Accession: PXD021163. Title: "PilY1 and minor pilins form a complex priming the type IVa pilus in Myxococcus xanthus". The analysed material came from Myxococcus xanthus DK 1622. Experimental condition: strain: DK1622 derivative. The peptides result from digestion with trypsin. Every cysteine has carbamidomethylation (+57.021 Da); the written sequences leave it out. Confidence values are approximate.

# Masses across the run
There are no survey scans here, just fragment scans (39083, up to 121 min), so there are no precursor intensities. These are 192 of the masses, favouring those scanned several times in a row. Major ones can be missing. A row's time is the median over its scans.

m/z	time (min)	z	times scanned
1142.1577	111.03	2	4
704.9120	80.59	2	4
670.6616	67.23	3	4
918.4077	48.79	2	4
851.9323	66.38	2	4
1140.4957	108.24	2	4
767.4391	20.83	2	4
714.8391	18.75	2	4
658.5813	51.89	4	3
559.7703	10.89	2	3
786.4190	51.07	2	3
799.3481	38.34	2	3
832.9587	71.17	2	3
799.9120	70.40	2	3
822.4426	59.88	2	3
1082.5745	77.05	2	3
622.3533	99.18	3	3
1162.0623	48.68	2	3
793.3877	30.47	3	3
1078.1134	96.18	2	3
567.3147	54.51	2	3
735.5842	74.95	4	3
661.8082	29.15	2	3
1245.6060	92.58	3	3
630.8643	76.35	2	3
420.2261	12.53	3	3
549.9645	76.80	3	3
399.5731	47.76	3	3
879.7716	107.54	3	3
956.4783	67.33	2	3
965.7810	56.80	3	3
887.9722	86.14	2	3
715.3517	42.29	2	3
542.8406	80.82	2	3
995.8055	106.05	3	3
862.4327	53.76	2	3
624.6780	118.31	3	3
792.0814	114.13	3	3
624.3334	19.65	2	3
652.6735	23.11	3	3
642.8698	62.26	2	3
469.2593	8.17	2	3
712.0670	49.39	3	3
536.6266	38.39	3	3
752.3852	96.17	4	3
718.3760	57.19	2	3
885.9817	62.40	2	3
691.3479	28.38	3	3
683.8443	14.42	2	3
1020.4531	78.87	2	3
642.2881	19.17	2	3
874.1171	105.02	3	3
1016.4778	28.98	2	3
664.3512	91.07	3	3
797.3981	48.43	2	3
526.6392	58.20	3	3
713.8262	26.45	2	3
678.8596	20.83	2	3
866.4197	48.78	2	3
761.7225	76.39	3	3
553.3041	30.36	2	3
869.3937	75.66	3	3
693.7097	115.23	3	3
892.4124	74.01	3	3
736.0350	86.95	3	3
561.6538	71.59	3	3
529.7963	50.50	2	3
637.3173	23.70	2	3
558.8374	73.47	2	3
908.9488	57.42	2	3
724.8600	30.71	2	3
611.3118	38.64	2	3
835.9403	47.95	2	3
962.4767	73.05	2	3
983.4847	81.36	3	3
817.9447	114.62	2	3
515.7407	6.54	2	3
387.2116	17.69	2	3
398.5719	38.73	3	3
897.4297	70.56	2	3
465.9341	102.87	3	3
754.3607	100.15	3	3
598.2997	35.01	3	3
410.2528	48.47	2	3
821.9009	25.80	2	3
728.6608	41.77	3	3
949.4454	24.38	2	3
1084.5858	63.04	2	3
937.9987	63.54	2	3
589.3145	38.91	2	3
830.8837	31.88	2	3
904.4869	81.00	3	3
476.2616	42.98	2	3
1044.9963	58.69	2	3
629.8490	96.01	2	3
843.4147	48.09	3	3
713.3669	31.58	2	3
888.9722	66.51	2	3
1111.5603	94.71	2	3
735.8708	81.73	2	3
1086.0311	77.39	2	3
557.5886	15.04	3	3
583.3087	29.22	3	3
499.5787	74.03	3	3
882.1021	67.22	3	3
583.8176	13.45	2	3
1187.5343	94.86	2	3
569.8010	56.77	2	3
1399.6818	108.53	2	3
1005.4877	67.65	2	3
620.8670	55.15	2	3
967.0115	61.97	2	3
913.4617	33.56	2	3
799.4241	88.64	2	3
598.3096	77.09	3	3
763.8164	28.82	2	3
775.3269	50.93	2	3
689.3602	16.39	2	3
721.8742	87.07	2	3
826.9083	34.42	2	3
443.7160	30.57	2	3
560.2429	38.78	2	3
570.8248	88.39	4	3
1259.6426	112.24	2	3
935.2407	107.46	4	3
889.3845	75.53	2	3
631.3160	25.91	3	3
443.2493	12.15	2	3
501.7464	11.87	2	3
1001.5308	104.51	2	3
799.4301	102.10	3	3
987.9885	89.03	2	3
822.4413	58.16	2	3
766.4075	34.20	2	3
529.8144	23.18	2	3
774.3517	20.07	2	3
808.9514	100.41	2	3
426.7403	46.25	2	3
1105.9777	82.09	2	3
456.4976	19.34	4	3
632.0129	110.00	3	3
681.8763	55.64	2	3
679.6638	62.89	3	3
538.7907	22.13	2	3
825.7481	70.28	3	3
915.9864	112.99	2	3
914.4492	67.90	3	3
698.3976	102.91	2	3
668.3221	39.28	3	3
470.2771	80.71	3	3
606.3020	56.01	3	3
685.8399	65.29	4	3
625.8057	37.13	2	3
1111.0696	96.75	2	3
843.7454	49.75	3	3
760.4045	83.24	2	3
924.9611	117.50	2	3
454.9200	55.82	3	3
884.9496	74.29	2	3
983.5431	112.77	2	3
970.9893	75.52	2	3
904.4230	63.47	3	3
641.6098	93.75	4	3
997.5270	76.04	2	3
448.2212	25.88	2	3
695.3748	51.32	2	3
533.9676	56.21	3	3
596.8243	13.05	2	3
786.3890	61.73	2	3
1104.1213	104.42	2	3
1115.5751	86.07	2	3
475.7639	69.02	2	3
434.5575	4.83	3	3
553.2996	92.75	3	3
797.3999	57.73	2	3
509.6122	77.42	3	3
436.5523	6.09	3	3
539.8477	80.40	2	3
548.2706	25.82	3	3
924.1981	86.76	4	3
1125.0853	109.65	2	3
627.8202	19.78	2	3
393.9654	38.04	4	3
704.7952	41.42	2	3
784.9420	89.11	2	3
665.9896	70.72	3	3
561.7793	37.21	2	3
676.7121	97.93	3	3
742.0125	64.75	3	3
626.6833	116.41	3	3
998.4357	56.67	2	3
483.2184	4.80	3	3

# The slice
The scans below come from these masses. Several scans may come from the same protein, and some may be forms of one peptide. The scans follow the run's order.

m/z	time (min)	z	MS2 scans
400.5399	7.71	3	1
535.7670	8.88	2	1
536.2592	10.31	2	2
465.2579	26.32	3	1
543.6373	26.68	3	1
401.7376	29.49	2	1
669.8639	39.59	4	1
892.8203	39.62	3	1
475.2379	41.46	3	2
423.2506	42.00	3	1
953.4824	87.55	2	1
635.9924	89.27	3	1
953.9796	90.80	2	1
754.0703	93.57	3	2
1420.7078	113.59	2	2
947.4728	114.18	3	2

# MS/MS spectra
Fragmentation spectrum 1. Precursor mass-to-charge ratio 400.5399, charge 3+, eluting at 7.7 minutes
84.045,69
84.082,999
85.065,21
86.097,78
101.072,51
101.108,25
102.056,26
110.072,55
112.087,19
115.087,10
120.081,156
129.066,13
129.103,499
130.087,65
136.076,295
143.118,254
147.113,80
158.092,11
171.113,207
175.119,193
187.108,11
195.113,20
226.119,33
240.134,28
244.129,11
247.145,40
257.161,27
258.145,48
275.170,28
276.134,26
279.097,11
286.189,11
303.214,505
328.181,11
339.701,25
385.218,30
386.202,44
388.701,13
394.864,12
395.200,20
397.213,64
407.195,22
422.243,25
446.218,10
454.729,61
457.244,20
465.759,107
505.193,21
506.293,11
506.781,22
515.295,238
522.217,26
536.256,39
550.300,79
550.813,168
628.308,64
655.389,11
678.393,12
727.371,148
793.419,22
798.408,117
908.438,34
Explained peaks: 147.113 [y1], 275.170 [y2], 550.300 [y4], 678.393 [y5], 339.701 [y5++], 793.419 [y6], 397.213 [y6++], 908.438 [y7], 454.729 [y7++], 536.256 [y8++], 407.195 [b3], 522.217 [b4], 129.103 [y1-H2O], 130.087 [y1-NH3], 257.161 [y2-H2O], 258.145 [y2-NH3], 385.218 [y3-H2O], 386.202 [y3-NH3], 388.701 [y6-NH3++], 446.218 [y7-NH3++], 505.193 [b4-NH3], 101.108 [a1], 394.864 [prec-NH3+++], 84.045 [imm. Q-NH3], 84.082 [imm. K-NH3], 101.072 [imm. Q], 120.081 [imm. F], 136.076 [imm. Y]
Top hit: KYN(deam)DKFQQK (very strong)

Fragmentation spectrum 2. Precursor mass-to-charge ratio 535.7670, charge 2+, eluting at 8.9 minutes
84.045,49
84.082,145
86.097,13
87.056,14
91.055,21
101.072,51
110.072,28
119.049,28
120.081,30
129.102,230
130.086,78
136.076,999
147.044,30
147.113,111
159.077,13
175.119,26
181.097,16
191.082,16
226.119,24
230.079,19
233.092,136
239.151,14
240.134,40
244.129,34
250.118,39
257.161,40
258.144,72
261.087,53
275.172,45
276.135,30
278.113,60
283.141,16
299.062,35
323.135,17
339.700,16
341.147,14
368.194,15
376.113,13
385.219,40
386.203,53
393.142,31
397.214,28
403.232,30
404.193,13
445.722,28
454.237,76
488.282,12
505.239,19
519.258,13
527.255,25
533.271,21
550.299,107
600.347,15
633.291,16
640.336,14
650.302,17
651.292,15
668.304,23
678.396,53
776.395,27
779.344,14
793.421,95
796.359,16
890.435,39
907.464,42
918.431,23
Relative to scan 1, this peptide measures about 129.08 Da lighter. Recurring here: that scan's y1, y2, y4, y5, y5++, y6 and y6++. Moved by the same mass: that scan's b3 to 278.113 (b2 here), b4 to 393.142 (b3 here).
Explained peaks: 147.113 [y1], 275.172 [y2], 403.232 [y3], 550.299 [y4], 678.396 [y5], 339.700 [y5++], 793.421 [y6], 397.214 [y6++], 907.464 [y7], 454.237 [y7++], 278.113 [b2], 393.142 [b3], 668.304 [b5], 796.359 [b6], 129.102 [y1-H2O], 130.086 [y1-NH3], 257.161 [y2-H2O], 258.144 [y2-NH3], 385.219 [y3-H2O], 386.203 [y3-NH3], 533.271 [y4-NH3], 776.395 [y6-NH3], 890.435 [y7-NH3], 445.722 [y7-NH3++], 261.087 [b2-NH3], 376.113 [b3-NH3], 779.344 [b6-NH3], 250.118 [a2], 527.255 [prec-NH3++], 230.079 [internal-ND], 244.129 [internal-DK], 276.135 [internal-FQ], 404.193 [internal-FQQ], 505.239 [internal-NDKF], 519.258 [internal-DKFQ], 84.045 [imm. Q-NH3], 84.082 [imm. K-NH3], 87.056 [imm. N], 101.072 [imm. Q], 120.081 [imm. F], 136.076 [imm. Y]
Top hit: YNDKFQQK (very strong)

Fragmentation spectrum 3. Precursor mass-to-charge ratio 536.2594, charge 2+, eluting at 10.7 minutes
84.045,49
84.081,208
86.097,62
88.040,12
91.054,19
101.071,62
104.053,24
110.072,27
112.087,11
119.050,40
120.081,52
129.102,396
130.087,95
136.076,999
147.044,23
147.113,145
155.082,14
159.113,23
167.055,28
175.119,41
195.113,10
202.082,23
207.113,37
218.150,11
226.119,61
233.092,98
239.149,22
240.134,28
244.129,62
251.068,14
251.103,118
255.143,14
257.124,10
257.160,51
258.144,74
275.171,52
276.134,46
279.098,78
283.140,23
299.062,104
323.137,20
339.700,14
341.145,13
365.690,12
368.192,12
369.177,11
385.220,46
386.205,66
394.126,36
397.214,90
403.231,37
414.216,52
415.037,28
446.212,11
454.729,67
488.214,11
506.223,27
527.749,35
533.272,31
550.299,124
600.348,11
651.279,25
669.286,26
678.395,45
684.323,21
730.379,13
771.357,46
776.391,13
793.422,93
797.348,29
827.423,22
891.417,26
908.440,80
Compared with scan 2, this peptide measures about 0.98 Da heavier. Shared peaks include scan 2's y1, y2, y3, y4, y5, y5++, y6 and y6++. Shifted by that mass: that scan's b2 to 279.098, b3 to 394.126, b5 to 669.286, b6 to 797.348, y7 to 908.440.
Explained peaks: 147.113 [y1], 275.171 [y2], 403.231 [y3], 550.299 [y4], 678.395 [y5], 339.700 [y5++], 793.422 [y6], 397.214 [y6++], 908.440 [y7], 454.729 [y7++], 279.098 [b2], 394.126 [b3], 669.286 [b5], 797.348 [b6], 129.102 [y1-H2O], 130.087 [y1-NH3], 257.160 [y2-H2O], 258.144 [y2-NH3], 385.220 [y3-H2O], 386.205 [y3-NH3], 533.272 [y4-NH3], 776.391 [y6-NH3], 891.417 [y7-NH3], 446.212 [y7-NH3++], 651.279 [b5-H2O], 251.103 [a2], 527.749 [prec-NH3++], 244.129 [internal-DK], 257.124 [internal-QQ], 276.134 [internal-FQ], 506.223 [internal-N(deam)DKF], 84.045 [imm. Q-NH3], 84.081 [imm. K-NH3], 88.040 [imm. D], 101.071 [imm. Q], 120.081 [imm. F], 136.076 [imm. Y]
Top hit: YN(deam)DKFQQK (very strong)

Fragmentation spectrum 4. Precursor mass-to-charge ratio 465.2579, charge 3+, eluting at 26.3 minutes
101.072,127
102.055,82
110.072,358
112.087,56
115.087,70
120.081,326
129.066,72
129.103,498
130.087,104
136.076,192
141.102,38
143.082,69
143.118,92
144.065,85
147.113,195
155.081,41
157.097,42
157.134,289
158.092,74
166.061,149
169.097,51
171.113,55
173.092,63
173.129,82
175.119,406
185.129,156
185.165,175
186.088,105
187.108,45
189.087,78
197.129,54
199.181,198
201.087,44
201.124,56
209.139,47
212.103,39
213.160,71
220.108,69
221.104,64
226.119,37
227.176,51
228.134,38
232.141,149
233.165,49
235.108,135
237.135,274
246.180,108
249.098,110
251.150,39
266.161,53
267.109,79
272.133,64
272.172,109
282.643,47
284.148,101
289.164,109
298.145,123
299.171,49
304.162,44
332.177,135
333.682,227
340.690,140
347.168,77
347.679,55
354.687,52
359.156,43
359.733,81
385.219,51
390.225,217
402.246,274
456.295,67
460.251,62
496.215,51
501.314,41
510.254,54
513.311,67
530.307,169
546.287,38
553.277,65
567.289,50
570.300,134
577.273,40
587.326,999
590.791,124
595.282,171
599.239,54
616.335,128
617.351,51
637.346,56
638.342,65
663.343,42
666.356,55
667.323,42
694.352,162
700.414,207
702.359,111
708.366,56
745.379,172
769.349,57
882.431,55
Explained peaks: 175.119 [y1], 289.164 [y2], 402.246 [y3], 530.307 [y4], 587.326 [y5], 700.414 [y6], 237.135 [b2], 595.282 [b5], 298.145 [b5++], 694.352 [b6], 347.679 [b6++], 158.092 [y1-NH3], 272.133 [y2-NH3], 385.219 [y3-NH3], 570.300 [y5-NH3], 577.273 [b5-H2O], 209.139 [a2], 567.289 [a5], 666.356 [a6], 299.171 [internal-LGQ], 359.156 [internal-KDD], 496.215 [internal-HKDD], 101.072 [imm. Q], 110.072 [imm. H], 112.087 [imm. R-NH3]
Top hit: VHKDDVLGQLNR (very strong)

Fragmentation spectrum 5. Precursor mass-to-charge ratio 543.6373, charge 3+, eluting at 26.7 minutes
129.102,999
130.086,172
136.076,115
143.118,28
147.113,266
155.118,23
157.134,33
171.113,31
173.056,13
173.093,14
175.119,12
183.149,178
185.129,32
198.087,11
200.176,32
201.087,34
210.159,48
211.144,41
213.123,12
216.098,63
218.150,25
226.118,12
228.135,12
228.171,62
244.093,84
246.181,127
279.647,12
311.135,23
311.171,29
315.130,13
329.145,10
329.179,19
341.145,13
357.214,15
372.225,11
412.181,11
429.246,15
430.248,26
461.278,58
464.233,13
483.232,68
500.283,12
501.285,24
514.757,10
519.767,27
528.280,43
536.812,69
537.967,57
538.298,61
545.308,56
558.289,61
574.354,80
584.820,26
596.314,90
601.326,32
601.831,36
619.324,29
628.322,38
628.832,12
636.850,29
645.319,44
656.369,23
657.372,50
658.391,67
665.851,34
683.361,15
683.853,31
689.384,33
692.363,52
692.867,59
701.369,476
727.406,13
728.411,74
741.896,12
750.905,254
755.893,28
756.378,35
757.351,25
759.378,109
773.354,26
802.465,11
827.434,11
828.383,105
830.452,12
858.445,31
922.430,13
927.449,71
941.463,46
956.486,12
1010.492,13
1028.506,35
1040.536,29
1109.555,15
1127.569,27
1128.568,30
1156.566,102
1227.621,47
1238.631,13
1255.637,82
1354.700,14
Explained peaks: 147.113 [y1], 246.181 [y2], 461.278 [y4], 574.354 [y5], 689.384 [y6], 802.465 [y7], 536.812 [y9++], 601.326 [y10++], 665.851 [y11++], 701.369 [y12++], 750.905 [y13++], 228.171 [b2], 827.434 [b7], 528.280 [b9++], 584.820 [b10++], 692.363 [b12++], 741.896 [b13++], 129.102 [y1-H2O], 130.086 [y1-NH3], 357.214 [y3-NH3], 692.867 [y12-NH3++], 210.159 [b2-H2O], 211.144 [b2-NH3], 519.767 [b9-NH3++], 1238.631 [b11-NH3], 619.324 [b11-H2O++], 683.361 [b12-H2O++], 683.853 [b12-NH3++], 200.176 [a2], 537.967 [prec-NH3+++], 311.171 [internal-ISQ-H2O], 329.179 [internal-ISQ], 538.298 [prec-NH3+++ isotope], 601.831 [y10++ isotope]
Top hit: KVAEENRLDISQVK (very strong)
Probable co-eluting peptide: GDALAGVAGPQK/2 at m/z 542.29, with 173.056 [b2], 244.093 [b3], 372.225 [y3], 429.246 [y4], 500.283 [y5], 656.369 [y7], 727.406 [y8]

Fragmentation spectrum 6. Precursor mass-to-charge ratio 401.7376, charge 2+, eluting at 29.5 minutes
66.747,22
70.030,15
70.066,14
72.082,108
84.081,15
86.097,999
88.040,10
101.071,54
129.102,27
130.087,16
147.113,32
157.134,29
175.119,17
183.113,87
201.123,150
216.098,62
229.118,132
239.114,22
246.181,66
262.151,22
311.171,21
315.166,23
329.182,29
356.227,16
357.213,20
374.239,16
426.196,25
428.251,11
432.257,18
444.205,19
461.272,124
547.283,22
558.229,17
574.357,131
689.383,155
Against scan 5, this peptide measures about 826.43 Da lighter. Shared peaks include that scan's y1, y2, y4, y5 and y6.
Explained peaks: 147.113 [y1], 246.181 [y2], 374.239 [y3], 461.272 [y4], 574.357 [y5], 689.383 [y6], 229.118 [b2], 129.102 [y1-H2O], 130.087 [y1-NH3], 356.227 [y3-H2O], 357.213 [y3-NH3], 201.123 [a2], 216.098 [internal-SQ], 311.171 [internal-ISQ-H2O], 315.166 [internal-SQV], 329.182 [internal-ISQ], 428.251 [internal-ISQV], 72.082 [imm. V], 84.081 [imm. K-NH3], 86.097 [imm. L/I], 88.040 [imm. D], 101.071 [imm. Q]
Top hit: LDISQVK (very strong)

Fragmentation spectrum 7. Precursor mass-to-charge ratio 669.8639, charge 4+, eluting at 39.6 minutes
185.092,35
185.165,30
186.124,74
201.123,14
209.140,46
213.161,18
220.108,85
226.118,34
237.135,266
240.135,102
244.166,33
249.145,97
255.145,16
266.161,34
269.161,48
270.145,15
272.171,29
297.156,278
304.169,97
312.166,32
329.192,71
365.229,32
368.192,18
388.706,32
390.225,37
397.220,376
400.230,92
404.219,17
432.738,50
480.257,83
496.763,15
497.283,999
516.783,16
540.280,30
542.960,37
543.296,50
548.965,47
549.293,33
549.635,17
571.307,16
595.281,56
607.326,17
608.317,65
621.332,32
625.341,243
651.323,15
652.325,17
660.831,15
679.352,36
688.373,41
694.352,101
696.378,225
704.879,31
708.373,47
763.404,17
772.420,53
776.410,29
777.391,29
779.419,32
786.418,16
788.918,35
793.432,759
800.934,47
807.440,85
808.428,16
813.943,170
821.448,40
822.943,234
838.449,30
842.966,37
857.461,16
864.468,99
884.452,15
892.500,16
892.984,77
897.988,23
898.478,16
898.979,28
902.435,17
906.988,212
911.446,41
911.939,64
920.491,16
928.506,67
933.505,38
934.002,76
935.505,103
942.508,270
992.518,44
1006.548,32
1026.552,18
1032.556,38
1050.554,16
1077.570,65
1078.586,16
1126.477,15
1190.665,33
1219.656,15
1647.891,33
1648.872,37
Compared with scan 4, this peptide measures about 1282.67 Da heavier. Shared peaks include that scan's b2, b5 and b6.
Explained peaks: 272.171 [y2], 329.192 [y3], 400.230 [y4], 497.283 [y5], 249.145 [y5++], 625.341 [y6], 696.378 [y7], 793.432 [y8], 397.220 [y8++], 935.505 [y10], 1032.556 [y11], 516.783 [y11++], 786.418 [y16++], 842.966 [y17++], 237.135 [b2], 365.229 [b3], 480.257 [b4], 595.281 [b5], 694.352 [b6], 807.440 [b7], 404.219 [b7++], 992.518 [b9], 496.763 [b9++], 688.373 [b12++], 772.420 [b14++], 822.943 [b15++], 548.965 [b15+++], 906.988 [b17++], 942.508 [b18++], 1026.552 [b20++], 255.145 [y2-NH3], 312.166 [y3-NH3], 608.317 [y6-NH3], 679.352 [y7-NH3], 776.410 [y8-NH3], 388.706 [y8-NH3++], 813.943 [b15-H2O++], 897.988 [b17-H2O++], 898.478 [b17-NH3++], 933.505 [b18-H2O++], 934.002 [b18-NH3++], 209.140 [a2], 185.165 [internal-VL-CO], 213.161 [internal-VL], 226.118 [internal-QP], 240.135 [internal-PAA], 266.161 [internal-HK], 270.145 [internal-PAT], 297.156 [internal-PAQ], 368.192 [internal-APAQ], 898.979 [b17-NH3++ isotope]
Top hit: VHKDDVLGQLNRPATPAAPAQPAGPR (very strong)

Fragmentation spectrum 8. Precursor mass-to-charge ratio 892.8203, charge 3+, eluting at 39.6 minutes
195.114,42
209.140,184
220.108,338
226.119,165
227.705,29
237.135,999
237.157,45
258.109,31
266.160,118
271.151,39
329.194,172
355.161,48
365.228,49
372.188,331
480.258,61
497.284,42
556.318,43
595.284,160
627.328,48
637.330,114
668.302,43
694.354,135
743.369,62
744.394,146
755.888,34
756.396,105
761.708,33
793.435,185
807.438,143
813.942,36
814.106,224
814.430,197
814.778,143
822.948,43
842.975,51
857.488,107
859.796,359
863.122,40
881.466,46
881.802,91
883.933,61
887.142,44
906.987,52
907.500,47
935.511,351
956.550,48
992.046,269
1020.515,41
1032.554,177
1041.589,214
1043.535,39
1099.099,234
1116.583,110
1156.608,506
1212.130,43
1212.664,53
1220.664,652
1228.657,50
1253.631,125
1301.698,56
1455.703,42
The same neutral mass as scan 7, at another charge and at about the same time. Shared peaks include scan 7's b15++, b17++, y3, y5, y8, y10, y11 and y17++.
Explained peaks: 329.194 [y3], 497.284 [y5], 793.435 [y8], 935.511 [y10], 1032.554 [y11], 1301.698 [y14], 842.975 [y17++], 992.046 [y20++], 1041.589 [y21++], 1099.099 [y22++], 1156.608 [y23++], 1220.664 [y24++], 814.106 [y24+++], 859.796 [y25+++], 237.135 [b2], 365.228 [b3], 480.258 [b4], 595.284 [b5], 694.354 [b6], 807.438 [b7], 822.948 [b15++], 906.987 [b17++], 1116.583 [y12-NH3], 1212.130 [y24-NH3++], 813.942 [b15-H2O++], 814.430 [b15-NH3++], 209.140 [a2], 887.142 [prec-NH3+++], 226.119 [internal-QP], 266.160 [internal-HK], 271.151 [internal-NR]
Top hit: VHKDDVLGQLNRPATPAAPAQPAGPR (very strong)

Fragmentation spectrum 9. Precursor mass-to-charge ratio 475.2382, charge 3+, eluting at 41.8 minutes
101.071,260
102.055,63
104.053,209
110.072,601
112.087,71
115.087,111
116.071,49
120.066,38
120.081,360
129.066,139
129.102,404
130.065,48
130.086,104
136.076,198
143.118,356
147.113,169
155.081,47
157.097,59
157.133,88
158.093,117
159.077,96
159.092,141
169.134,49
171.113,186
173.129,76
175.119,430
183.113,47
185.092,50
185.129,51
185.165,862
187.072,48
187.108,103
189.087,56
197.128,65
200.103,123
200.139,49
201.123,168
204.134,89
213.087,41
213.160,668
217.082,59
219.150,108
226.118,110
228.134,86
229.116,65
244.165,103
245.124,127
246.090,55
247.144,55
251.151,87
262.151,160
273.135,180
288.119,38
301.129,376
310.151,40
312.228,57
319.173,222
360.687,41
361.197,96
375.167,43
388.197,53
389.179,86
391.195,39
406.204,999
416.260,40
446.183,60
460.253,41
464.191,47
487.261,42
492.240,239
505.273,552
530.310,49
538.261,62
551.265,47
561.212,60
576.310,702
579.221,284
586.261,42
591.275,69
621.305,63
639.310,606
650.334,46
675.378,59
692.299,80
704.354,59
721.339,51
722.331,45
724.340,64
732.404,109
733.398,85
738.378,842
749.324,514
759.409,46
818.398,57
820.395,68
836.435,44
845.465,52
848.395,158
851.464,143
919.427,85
Explained peaks: 175.119 [y1], 262.151 [y2], 319.173 [y3], 406.204 [y4], 505.273 [y5], 576.310 [y6], 675.378 [y7], 732.404 [y8], 301.129 [b2], 464.191 [b3], 579.221 [b4], 692.299 [b5], 749.324 [b6], 375.167 [b6++], 848.395 [b7], 919.427 [b8], 158.093 [y1-NH3], 245.124 [y2-NH3], 388.197 [y4-H2O], 389.179 [y4-NH3], 487.261 [y5-H2O], 446.183 [b3-H2O], 561.212 [b4-H2O], 273.135 [a2], 820.395 [a7], 129.102 [internal-GV-CO], 143.118 [internal-IG-CO], 157.097 [internal-GV], 171.113 [internal-IG], 187.108 [internal-VS], 201.123 [internal-DI-CO], 228.134 [internal-GVA], 229.116 [internal-DI], 110.072 [imm. H], 112.087 [imm. R-NH3], 136.076 [imm. Y]
Top hit: HYYDIGVAVSGSR (very strong)

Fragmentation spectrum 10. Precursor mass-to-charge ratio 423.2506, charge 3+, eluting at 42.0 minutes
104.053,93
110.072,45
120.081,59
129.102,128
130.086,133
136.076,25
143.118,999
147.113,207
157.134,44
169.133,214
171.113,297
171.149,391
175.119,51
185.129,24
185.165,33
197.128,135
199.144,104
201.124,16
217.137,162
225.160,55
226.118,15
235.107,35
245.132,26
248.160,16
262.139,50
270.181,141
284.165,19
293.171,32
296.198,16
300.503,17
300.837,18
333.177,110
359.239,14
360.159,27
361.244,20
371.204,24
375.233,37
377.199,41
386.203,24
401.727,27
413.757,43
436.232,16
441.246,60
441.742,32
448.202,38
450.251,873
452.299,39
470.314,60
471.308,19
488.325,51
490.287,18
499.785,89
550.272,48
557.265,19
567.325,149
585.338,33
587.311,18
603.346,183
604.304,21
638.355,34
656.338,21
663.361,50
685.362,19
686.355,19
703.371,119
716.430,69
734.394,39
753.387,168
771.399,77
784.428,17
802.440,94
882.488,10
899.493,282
Explained peaks: 147.113 [y1], 262.139 [y2], 333.177 [y3], 448.202 [y4], 604.304 [y5], 703.371 [y6], 802.440 [y7], 401.727 [y7++], 899.493 [y8], 450.251 [y8++], 499.785 [y9++], 171.113 [b2], 270.181 [b3], 129.102 [y1-H2O], 130.086 [y1-NH3], 685.362 [y6-H2O], 784.428 [y7-H2O], 441.246 [y8-H2O++], 143.118 [a2], 169.133 [internal-VP-CO], 171.149 [internal-VV-CO], 197.128 [internal-VP], 199.144 [internal-VV], 296.198 [internal-VVP], 371.204 [internal-VRN(deam)], 452.299 [internal-PVVR], 567.325 [internal-PVVRN(deam)]
Top hit: GLVVPVVRN(deam)ADK (very strong)

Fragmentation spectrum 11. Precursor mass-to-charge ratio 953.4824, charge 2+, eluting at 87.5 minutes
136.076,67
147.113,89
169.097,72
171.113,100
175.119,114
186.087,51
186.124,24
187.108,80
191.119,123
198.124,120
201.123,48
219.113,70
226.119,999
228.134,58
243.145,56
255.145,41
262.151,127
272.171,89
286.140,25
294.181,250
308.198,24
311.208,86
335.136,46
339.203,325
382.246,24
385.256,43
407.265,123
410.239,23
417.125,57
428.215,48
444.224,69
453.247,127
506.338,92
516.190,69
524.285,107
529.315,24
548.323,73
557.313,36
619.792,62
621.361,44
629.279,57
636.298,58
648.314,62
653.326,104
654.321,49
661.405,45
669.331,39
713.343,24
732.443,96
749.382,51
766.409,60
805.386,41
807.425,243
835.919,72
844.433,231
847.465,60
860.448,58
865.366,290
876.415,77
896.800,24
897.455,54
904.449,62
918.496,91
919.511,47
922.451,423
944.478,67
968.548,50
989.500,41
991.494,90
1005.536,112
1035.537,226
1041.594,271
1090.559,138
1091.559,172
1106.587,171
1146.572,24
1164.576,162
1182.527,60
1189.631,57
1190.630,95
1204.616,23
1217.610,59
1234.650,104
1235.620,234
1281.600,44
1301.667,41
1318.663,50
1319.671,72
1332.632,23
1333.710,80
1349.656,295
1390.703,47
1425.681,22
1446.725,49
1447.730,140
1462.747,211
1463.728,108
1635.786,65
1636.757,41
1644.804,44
Explained peaks: 147.113 [y1], 294.181 [y2], 407.265 [y3], 506.338 [y4], 621.361 [y5], 807.425 [y7], 922.451 [y8], 1035.537 [y9], 1164.576 [y10], 1235.620 [y11], 1349.656 [y12], 1462.747 [y13], 844.433 [y15++], 219.113 [b2], 444.224 [b4], 557.313 [b5], 904.449 [y8-H2O], 1146.572 [y10-H2O], 1217.610 [y11-H2O], 1332.632 [y12-NH3], 835.919 [y15-NH3++], 654.321 [b6-NH3], 191.119 [a2], 529.315 [a5], 944.478 [prec-H2O++], 286.140 [internal-IDG], 339.203 [internal-PQI], 417.125 [internal-DGED], 428.215 [internal-INAE], 453.247 [internal-PQIN], 524.285 [internal-PQINA], 653.326 [internal-PQINAE]
Top hit: AFPQINAEIDGEDVIFK (very strong)

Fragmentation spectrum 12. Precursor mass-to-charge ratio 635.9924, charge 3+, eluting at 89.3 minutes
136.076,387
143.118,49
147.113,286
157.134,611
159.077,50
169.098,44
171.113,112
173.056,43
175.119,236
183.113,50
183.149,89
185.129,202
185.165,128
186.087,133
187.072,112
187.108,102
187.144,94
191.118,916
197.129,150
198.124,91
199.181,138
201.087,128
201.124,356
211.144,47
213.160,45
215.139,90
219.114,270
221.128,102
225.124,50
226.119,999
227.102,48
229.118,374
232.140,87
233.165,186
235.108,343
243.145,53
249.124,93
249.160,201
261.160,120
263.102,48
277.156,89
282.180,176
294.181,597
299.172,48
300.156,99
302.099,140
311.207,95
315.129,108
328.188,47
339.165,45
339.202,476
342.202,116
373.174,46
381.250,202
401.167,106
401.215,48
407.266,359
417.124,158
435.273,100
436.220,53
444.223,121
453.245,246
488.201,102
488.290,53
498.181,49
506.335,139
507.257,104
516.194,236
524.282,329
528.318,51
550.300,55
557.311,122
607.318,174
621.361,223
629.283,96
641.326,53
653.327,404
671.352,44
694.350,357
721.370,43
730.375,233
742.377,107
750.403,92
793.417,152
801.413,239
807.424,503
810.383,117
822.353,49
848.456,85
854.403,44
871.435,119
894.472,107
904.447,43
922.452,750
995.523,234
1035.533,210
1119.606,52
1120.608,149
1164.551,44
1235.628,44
Same neutral mass as scan 11, in a different charge state, but 2 min later. Recurring here: scan 11's y2, y3, y4, y5, y7, y8, y9 and y11.
Explained peaks: 147.113 [y1], 294.181 [y2], 407.266 [y3], 506.335 [y4], 621.361 [y5], 750.403 [y6], 807.424 [y7], 922.452 [y8], 1035.533 [y9], 1235.628 [y11], 219.114 [b2], 444.223 [b4], 557.311 [b5], 671.352 [b6], 871.435 [b8], 277.156 [y2-NH3], 904.447 [y8-H2O], 854.403 [b8-NH3], 191.118 [a2], 299.172 [internal-INA], 302.099 [internal-DGE], 315.129 [internal-NAE], 328.188 [internal-DVI], 339.202 [internal-PQI], 401.167 [internal-GEDV], 417.124 [internal-DGED], 453.245 [internal-PQIN], 524.282 [internal-PQINA], 653.327 [internal-PQINAE]
Top hit: AFPQINAEIDGEDVIFK (very strong)

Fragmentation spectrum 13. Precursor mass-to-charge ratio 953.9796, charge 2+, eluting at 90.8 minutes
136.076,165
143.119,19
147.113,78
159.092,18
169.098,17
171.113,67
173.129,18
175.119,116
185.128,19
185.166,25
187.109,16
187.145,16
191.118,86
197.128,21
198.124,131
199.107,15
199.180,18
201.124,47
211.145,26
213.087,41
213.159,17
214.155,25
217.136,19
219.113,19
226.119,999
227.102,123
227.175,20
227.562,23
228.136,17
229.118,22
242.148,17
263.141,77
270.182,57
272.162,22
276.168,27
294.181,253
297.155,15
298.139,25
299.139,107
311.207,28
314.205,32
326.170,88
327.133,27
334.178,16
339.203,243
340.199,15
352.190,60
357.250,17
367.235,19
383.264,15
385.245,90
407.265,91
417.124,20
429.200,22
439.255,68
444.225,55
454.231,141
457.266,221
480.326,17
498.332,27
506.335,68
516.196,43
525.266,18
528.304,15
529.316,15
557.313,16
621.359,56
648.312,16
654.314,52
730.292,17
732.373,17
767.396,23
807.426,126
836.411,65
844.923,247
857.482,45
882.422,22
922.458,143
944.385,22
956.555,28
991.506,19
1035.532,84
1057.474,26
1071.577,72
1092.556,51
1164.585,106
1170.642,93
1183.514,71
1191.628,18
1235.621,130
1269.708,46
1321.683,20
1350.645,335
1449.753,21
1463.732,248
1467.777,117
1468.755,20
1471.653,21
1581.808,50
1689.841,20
Against scan 12, the neutral mass is about 0.99 Da heavier. Shared peaks include scan 12's y2, y3, y4, y5, y7, y8, y9 and y11.
Explained peaks: 147.113 [y1], 294.181 [y2], 407.265 [y3], 506.335 [y4], 621.359 [y5], 807.426 [y7], 922.458 [y8], 1035.532 [y9], 1164.585 [y10], 1235.621 [y11], 1350.645 [y12], 1463.732 [y13], 732.373 [y13++], 844.923 [y15++], 219.113 [b2], 444.225 [b4], 557.313 [b5], 836.411 [y15-NH3++], 191.118 [a2], 529.316 [a5], 339.203 [internal-PQI], 417.124 [internal-DGED], 429.200 [internal-IN(deam)AE], 454.231 [internal-PQIN(deam)], 525.266 [internal-PQIN(deam)A], 654.314 [internal-PQIN(deam)AE]
Top hit: AFPQIN(deam)AEIDGEDVIFK (very strong)

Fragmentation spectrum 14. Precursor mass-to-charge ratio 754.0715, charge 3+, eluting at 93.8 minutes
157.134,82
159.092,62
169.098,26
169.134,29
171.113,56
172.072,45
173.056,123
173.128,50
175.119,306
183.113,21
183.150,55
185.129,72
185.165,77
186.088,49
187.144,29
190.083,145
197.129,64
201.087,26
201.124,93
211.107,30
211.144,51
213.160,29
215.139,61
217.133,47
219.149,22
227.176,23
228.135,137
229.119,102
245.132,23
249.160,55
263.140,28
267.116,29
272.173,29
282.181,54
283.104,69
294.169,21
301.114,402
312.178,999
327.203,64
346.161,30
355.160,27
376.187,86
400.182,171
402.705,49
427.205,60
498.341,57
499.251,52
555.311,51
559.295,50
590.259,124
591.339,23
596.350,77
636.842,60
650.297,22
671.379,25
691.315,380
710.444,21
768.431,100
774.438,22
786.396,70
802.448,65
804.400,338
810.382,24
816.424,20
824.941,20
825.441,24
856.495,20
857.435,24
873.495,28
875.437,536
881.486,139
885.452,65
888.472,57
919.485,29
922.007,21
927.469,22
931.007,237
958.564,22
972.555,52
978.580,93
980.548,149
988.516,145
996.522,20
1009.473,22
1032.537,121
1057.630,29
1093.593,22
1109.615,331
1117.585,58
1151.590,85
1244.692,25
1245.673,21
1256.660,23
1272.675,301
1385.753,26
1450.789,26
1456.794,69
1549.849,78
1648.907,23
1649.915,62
Explained peaks: 175.119 [y1], 312.178 [y2], 427.205 [y3], 590.259 [y4], 691.315 [y5], 346.161 [y5++], 804.400 [y6], 402.705 [y6++], 875.437 [y7], 988.516 [y8], 1151.590 [y9], 824.941 [y13++], 881.486 [y14++], 931.007 [y15++], 980.548 [y16++], 173.056 [b2], 301.114 [b3], 400.182 [b4], 499.251 [b5], 768.431 [b7], 978.580 [b9], 1109.615 [b10], 555.311 [b10++], 1272.675 [b11], 636.842 [b11++], 1385.753 [b12], 1456.794 [b13], 294.169 [y2-H2O], 786.396 [y6-H2O], 857.435 [y7-H2O], 816.424 [y13-NH3++], 922.007 [y15-H2O++], 283.104 [b3-H2O], 157.134 [internal-IA-CO], 183.150 [internal-PI-CO], 185.129 [internal-IA], 185.165 [internal-VI-CO], 186.088 [internal-GQ], 187.144 [internal-LT-CO], 197.129 [internal-LT-H2O], 211.144 [internal-PI], 213.160 [internal-VI], 215.139 [internal-LT], 228.135 [internal-QV], 245.132 [internal-IM], 327.203 [internal-QVV], 825.441 [y13++ isotope]
Top hit: DGQVVIRPIMYIALTYDHR (very strong)

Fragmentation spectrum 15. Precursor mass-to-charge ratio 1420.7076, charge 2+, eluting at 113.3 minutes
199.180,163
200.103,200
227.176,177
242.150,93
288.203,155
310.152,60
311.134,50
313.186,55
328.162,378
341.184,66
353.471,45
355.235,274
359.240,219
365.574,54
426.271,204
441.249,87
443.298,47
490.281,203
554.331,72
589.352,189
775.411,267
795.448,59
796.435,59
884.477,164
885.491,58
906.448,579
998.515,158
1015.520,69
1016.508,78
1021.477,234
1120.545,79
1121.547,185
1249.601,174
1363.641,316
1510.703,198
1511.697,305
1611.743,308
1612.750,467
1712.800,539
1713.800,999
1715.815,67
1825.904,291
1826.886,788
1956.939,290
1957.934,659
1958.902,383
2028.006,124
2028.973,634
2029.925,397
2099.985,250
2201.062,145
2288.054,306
Explained peaks: 288.203 [y2], 359.240 [y3], 490.281 [y4], 589.352 [y5], 775.411 [y7], 906.448 [y8], 1021.477 [y9], 1120.545 [y10], 1249.601 [y11], 1363.641 [y12], 1510.703 [y13], 1611.743 [y14], 1712.800 [y15], 1825.904 [y16], 1956.939 [y17], 227.176 [b2], 355.235 [b3], 426.271 [b4], 554.331 [b5], 884.477 [b9], 1015.520 [b10], 795.448 [b8-H2O], 796.435 [b8-NH3], 998.515 [b10-NH3], 199.180 [a2], 200.103 [internal-QA], 242.150 [internal-IQ], 313.186 [internal-IQA], 328.162 [internal-QAQ], 441.249 [internal-IQAQ], 1511.697 [y13 isotope], 1612.750 [y14 isotope], 1713.800 [y15 isotope], 1957.934 [y17 isotope]
Top hit: LIQAQSTAAMLTTFNEVDMGEVMALR (very strong)

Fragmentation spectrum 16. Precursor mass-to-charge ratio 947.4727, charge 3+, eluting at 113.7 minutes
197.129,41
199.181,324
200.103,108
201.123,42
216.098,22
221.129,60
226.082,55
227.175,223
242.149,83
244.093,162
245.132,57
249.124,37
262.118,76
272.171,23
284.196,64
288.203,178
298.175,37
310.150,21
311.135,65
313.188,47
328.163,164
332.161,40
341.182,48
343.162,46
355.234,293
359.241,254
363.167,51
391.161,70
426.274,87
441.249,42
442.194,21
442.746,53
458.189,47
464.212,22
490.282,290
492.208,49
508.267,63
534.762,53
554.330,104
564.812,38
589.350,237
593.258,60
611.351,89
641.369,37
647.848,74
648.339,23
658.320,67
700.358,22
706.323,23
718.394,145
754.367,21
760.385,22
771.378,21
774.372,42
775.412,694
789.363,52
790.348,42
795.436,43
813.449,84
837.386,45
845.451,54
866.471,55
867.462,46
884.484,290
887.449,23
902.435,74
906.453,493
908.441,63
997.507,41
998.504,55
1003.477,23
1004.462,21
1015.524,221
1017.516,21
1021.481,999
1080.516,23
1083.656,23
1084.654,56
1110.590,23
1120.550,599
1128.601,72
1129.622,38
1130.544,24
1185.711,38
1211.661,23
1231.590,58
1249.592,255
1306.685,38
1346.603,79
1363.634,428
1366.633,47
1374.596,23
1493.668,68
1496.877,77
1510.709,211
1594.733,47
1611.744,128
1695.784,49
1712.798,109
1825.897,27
The same neutral mass as scan 15, in a different charge state and at about the same time. Shared peaks include scan 15's y9, y10, y11, y12, y13, y14, y15 and y16.
Explained peaks: 288.203 [y2], 359.241 [y3], 490.282 [y4], 589.350 [y5], 718.394 [y6], 775.412 [y7], 906.453 [y8], 1021.481 [y9], 1120.550 [y10], 1249.592 [y11], 1363.634 [y12], 1510.709 [y13], 1611.744 [y14], 1712.798 [y15], 1825.897 [y16], 227.175 [b2], 355.234 [b3], 426.274 [b4], 554.330 [b5], 813.449 [b8], 884.484 [b9], 1015.524 [b10], 1128.601 [b11], 1003.477 [y9-H2O], 1004.462 [y9-NH3], 1231.590 [y11-H2O], 1346.603 [y12-NH3], 1493.668 [y13-NH3], 1594.733 [y14-NH3], 1695.784 [y15-NH3], 795.436 [b8-H2O], 866.471 [b9-H2O], 867.462 [b9-NH3], 997.507 [b10-H2O], 998.504 [b10-NH3], 1110.590 [b11-H2O], 199.181 [a2], 200.103 [internal-QA], 216.098 [internal-QS], 221.129 [internal-TF-CO], 226.082 [internal-NE-H2O], 242.149 [internal-IQ], 244.093 [internal-NE], 245.132 [internal-ML], 249.124 [internal-TF], 262.118 [internal-FN], 313.188 [internal-IQA], 328.163 [internal-QAQ], 343.162 [internal-NEV], 363.167 [internal-TFN], 391.161 [internal-FNE], 441.249 [internal-IQAQ], 458.189 [internal-NEVD], 464.212 [internal-TTFN], 492.208 [internal-TFNE]
Top hit: LIQAQSTAAMLTTFNEVDMGEVMALR (very strong)

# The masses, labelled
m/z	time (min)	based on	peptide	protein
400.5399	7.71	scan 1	KYN(deam)DKFQQK	sucB
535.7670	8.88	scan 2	YNDKFQQK	sucB
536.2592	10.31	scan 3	YN(deam)DKFQQK	sucB
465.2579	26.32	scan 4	VHKDDVLGQLNR	sucB
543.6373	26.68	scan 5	KVAEENRLDISQVK	sucB
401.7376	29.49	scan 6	LDISQVK	sucB
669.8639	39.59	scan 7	VHKDDVLGQLNRPATPAAPAQPAGPR	sucB
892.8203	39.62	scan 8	VHKDDVLGQLNRPATPAAPAQPAGPR	sucB
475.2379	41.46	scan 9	HYYDIGVAVSGSR	sucB
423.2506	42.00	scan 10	GLVVPVVRN(deam)ADK	sucB
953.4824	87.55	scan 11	AFPQINAEIDGEDVIFK	sucB
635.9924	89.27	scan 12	AFPQINAEIDGEDVIFK	sucB
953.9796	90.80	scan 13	AFPQIN(deam)AEIDGEDVIFK	sucB
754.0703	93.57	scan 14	DGQVVIRPIMYIALTYDHR	sucB
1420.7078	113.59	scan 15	LIQAQSTAAMLTTFNEVDMGEVMALR	sucB
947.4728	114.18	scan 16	LIQAQSTAAMLTTFNEVDMGEVMALR	sucB

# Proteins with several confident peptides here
- Scans 1, 2, 3, 4, 5, 6, 7, 8, 9, 10, 11, 12, 13, 14, 15 and 16: 11 peptides of Dihydrolipoyllysine-residue succinyltransferase component of 2-oxoglutarate dehydrogenase complex (sucB, Q1CZK2). These scans cover residues 117-130, 138-163, 185-210, 212-220, 241-282 and 352-370 of its 398 residues.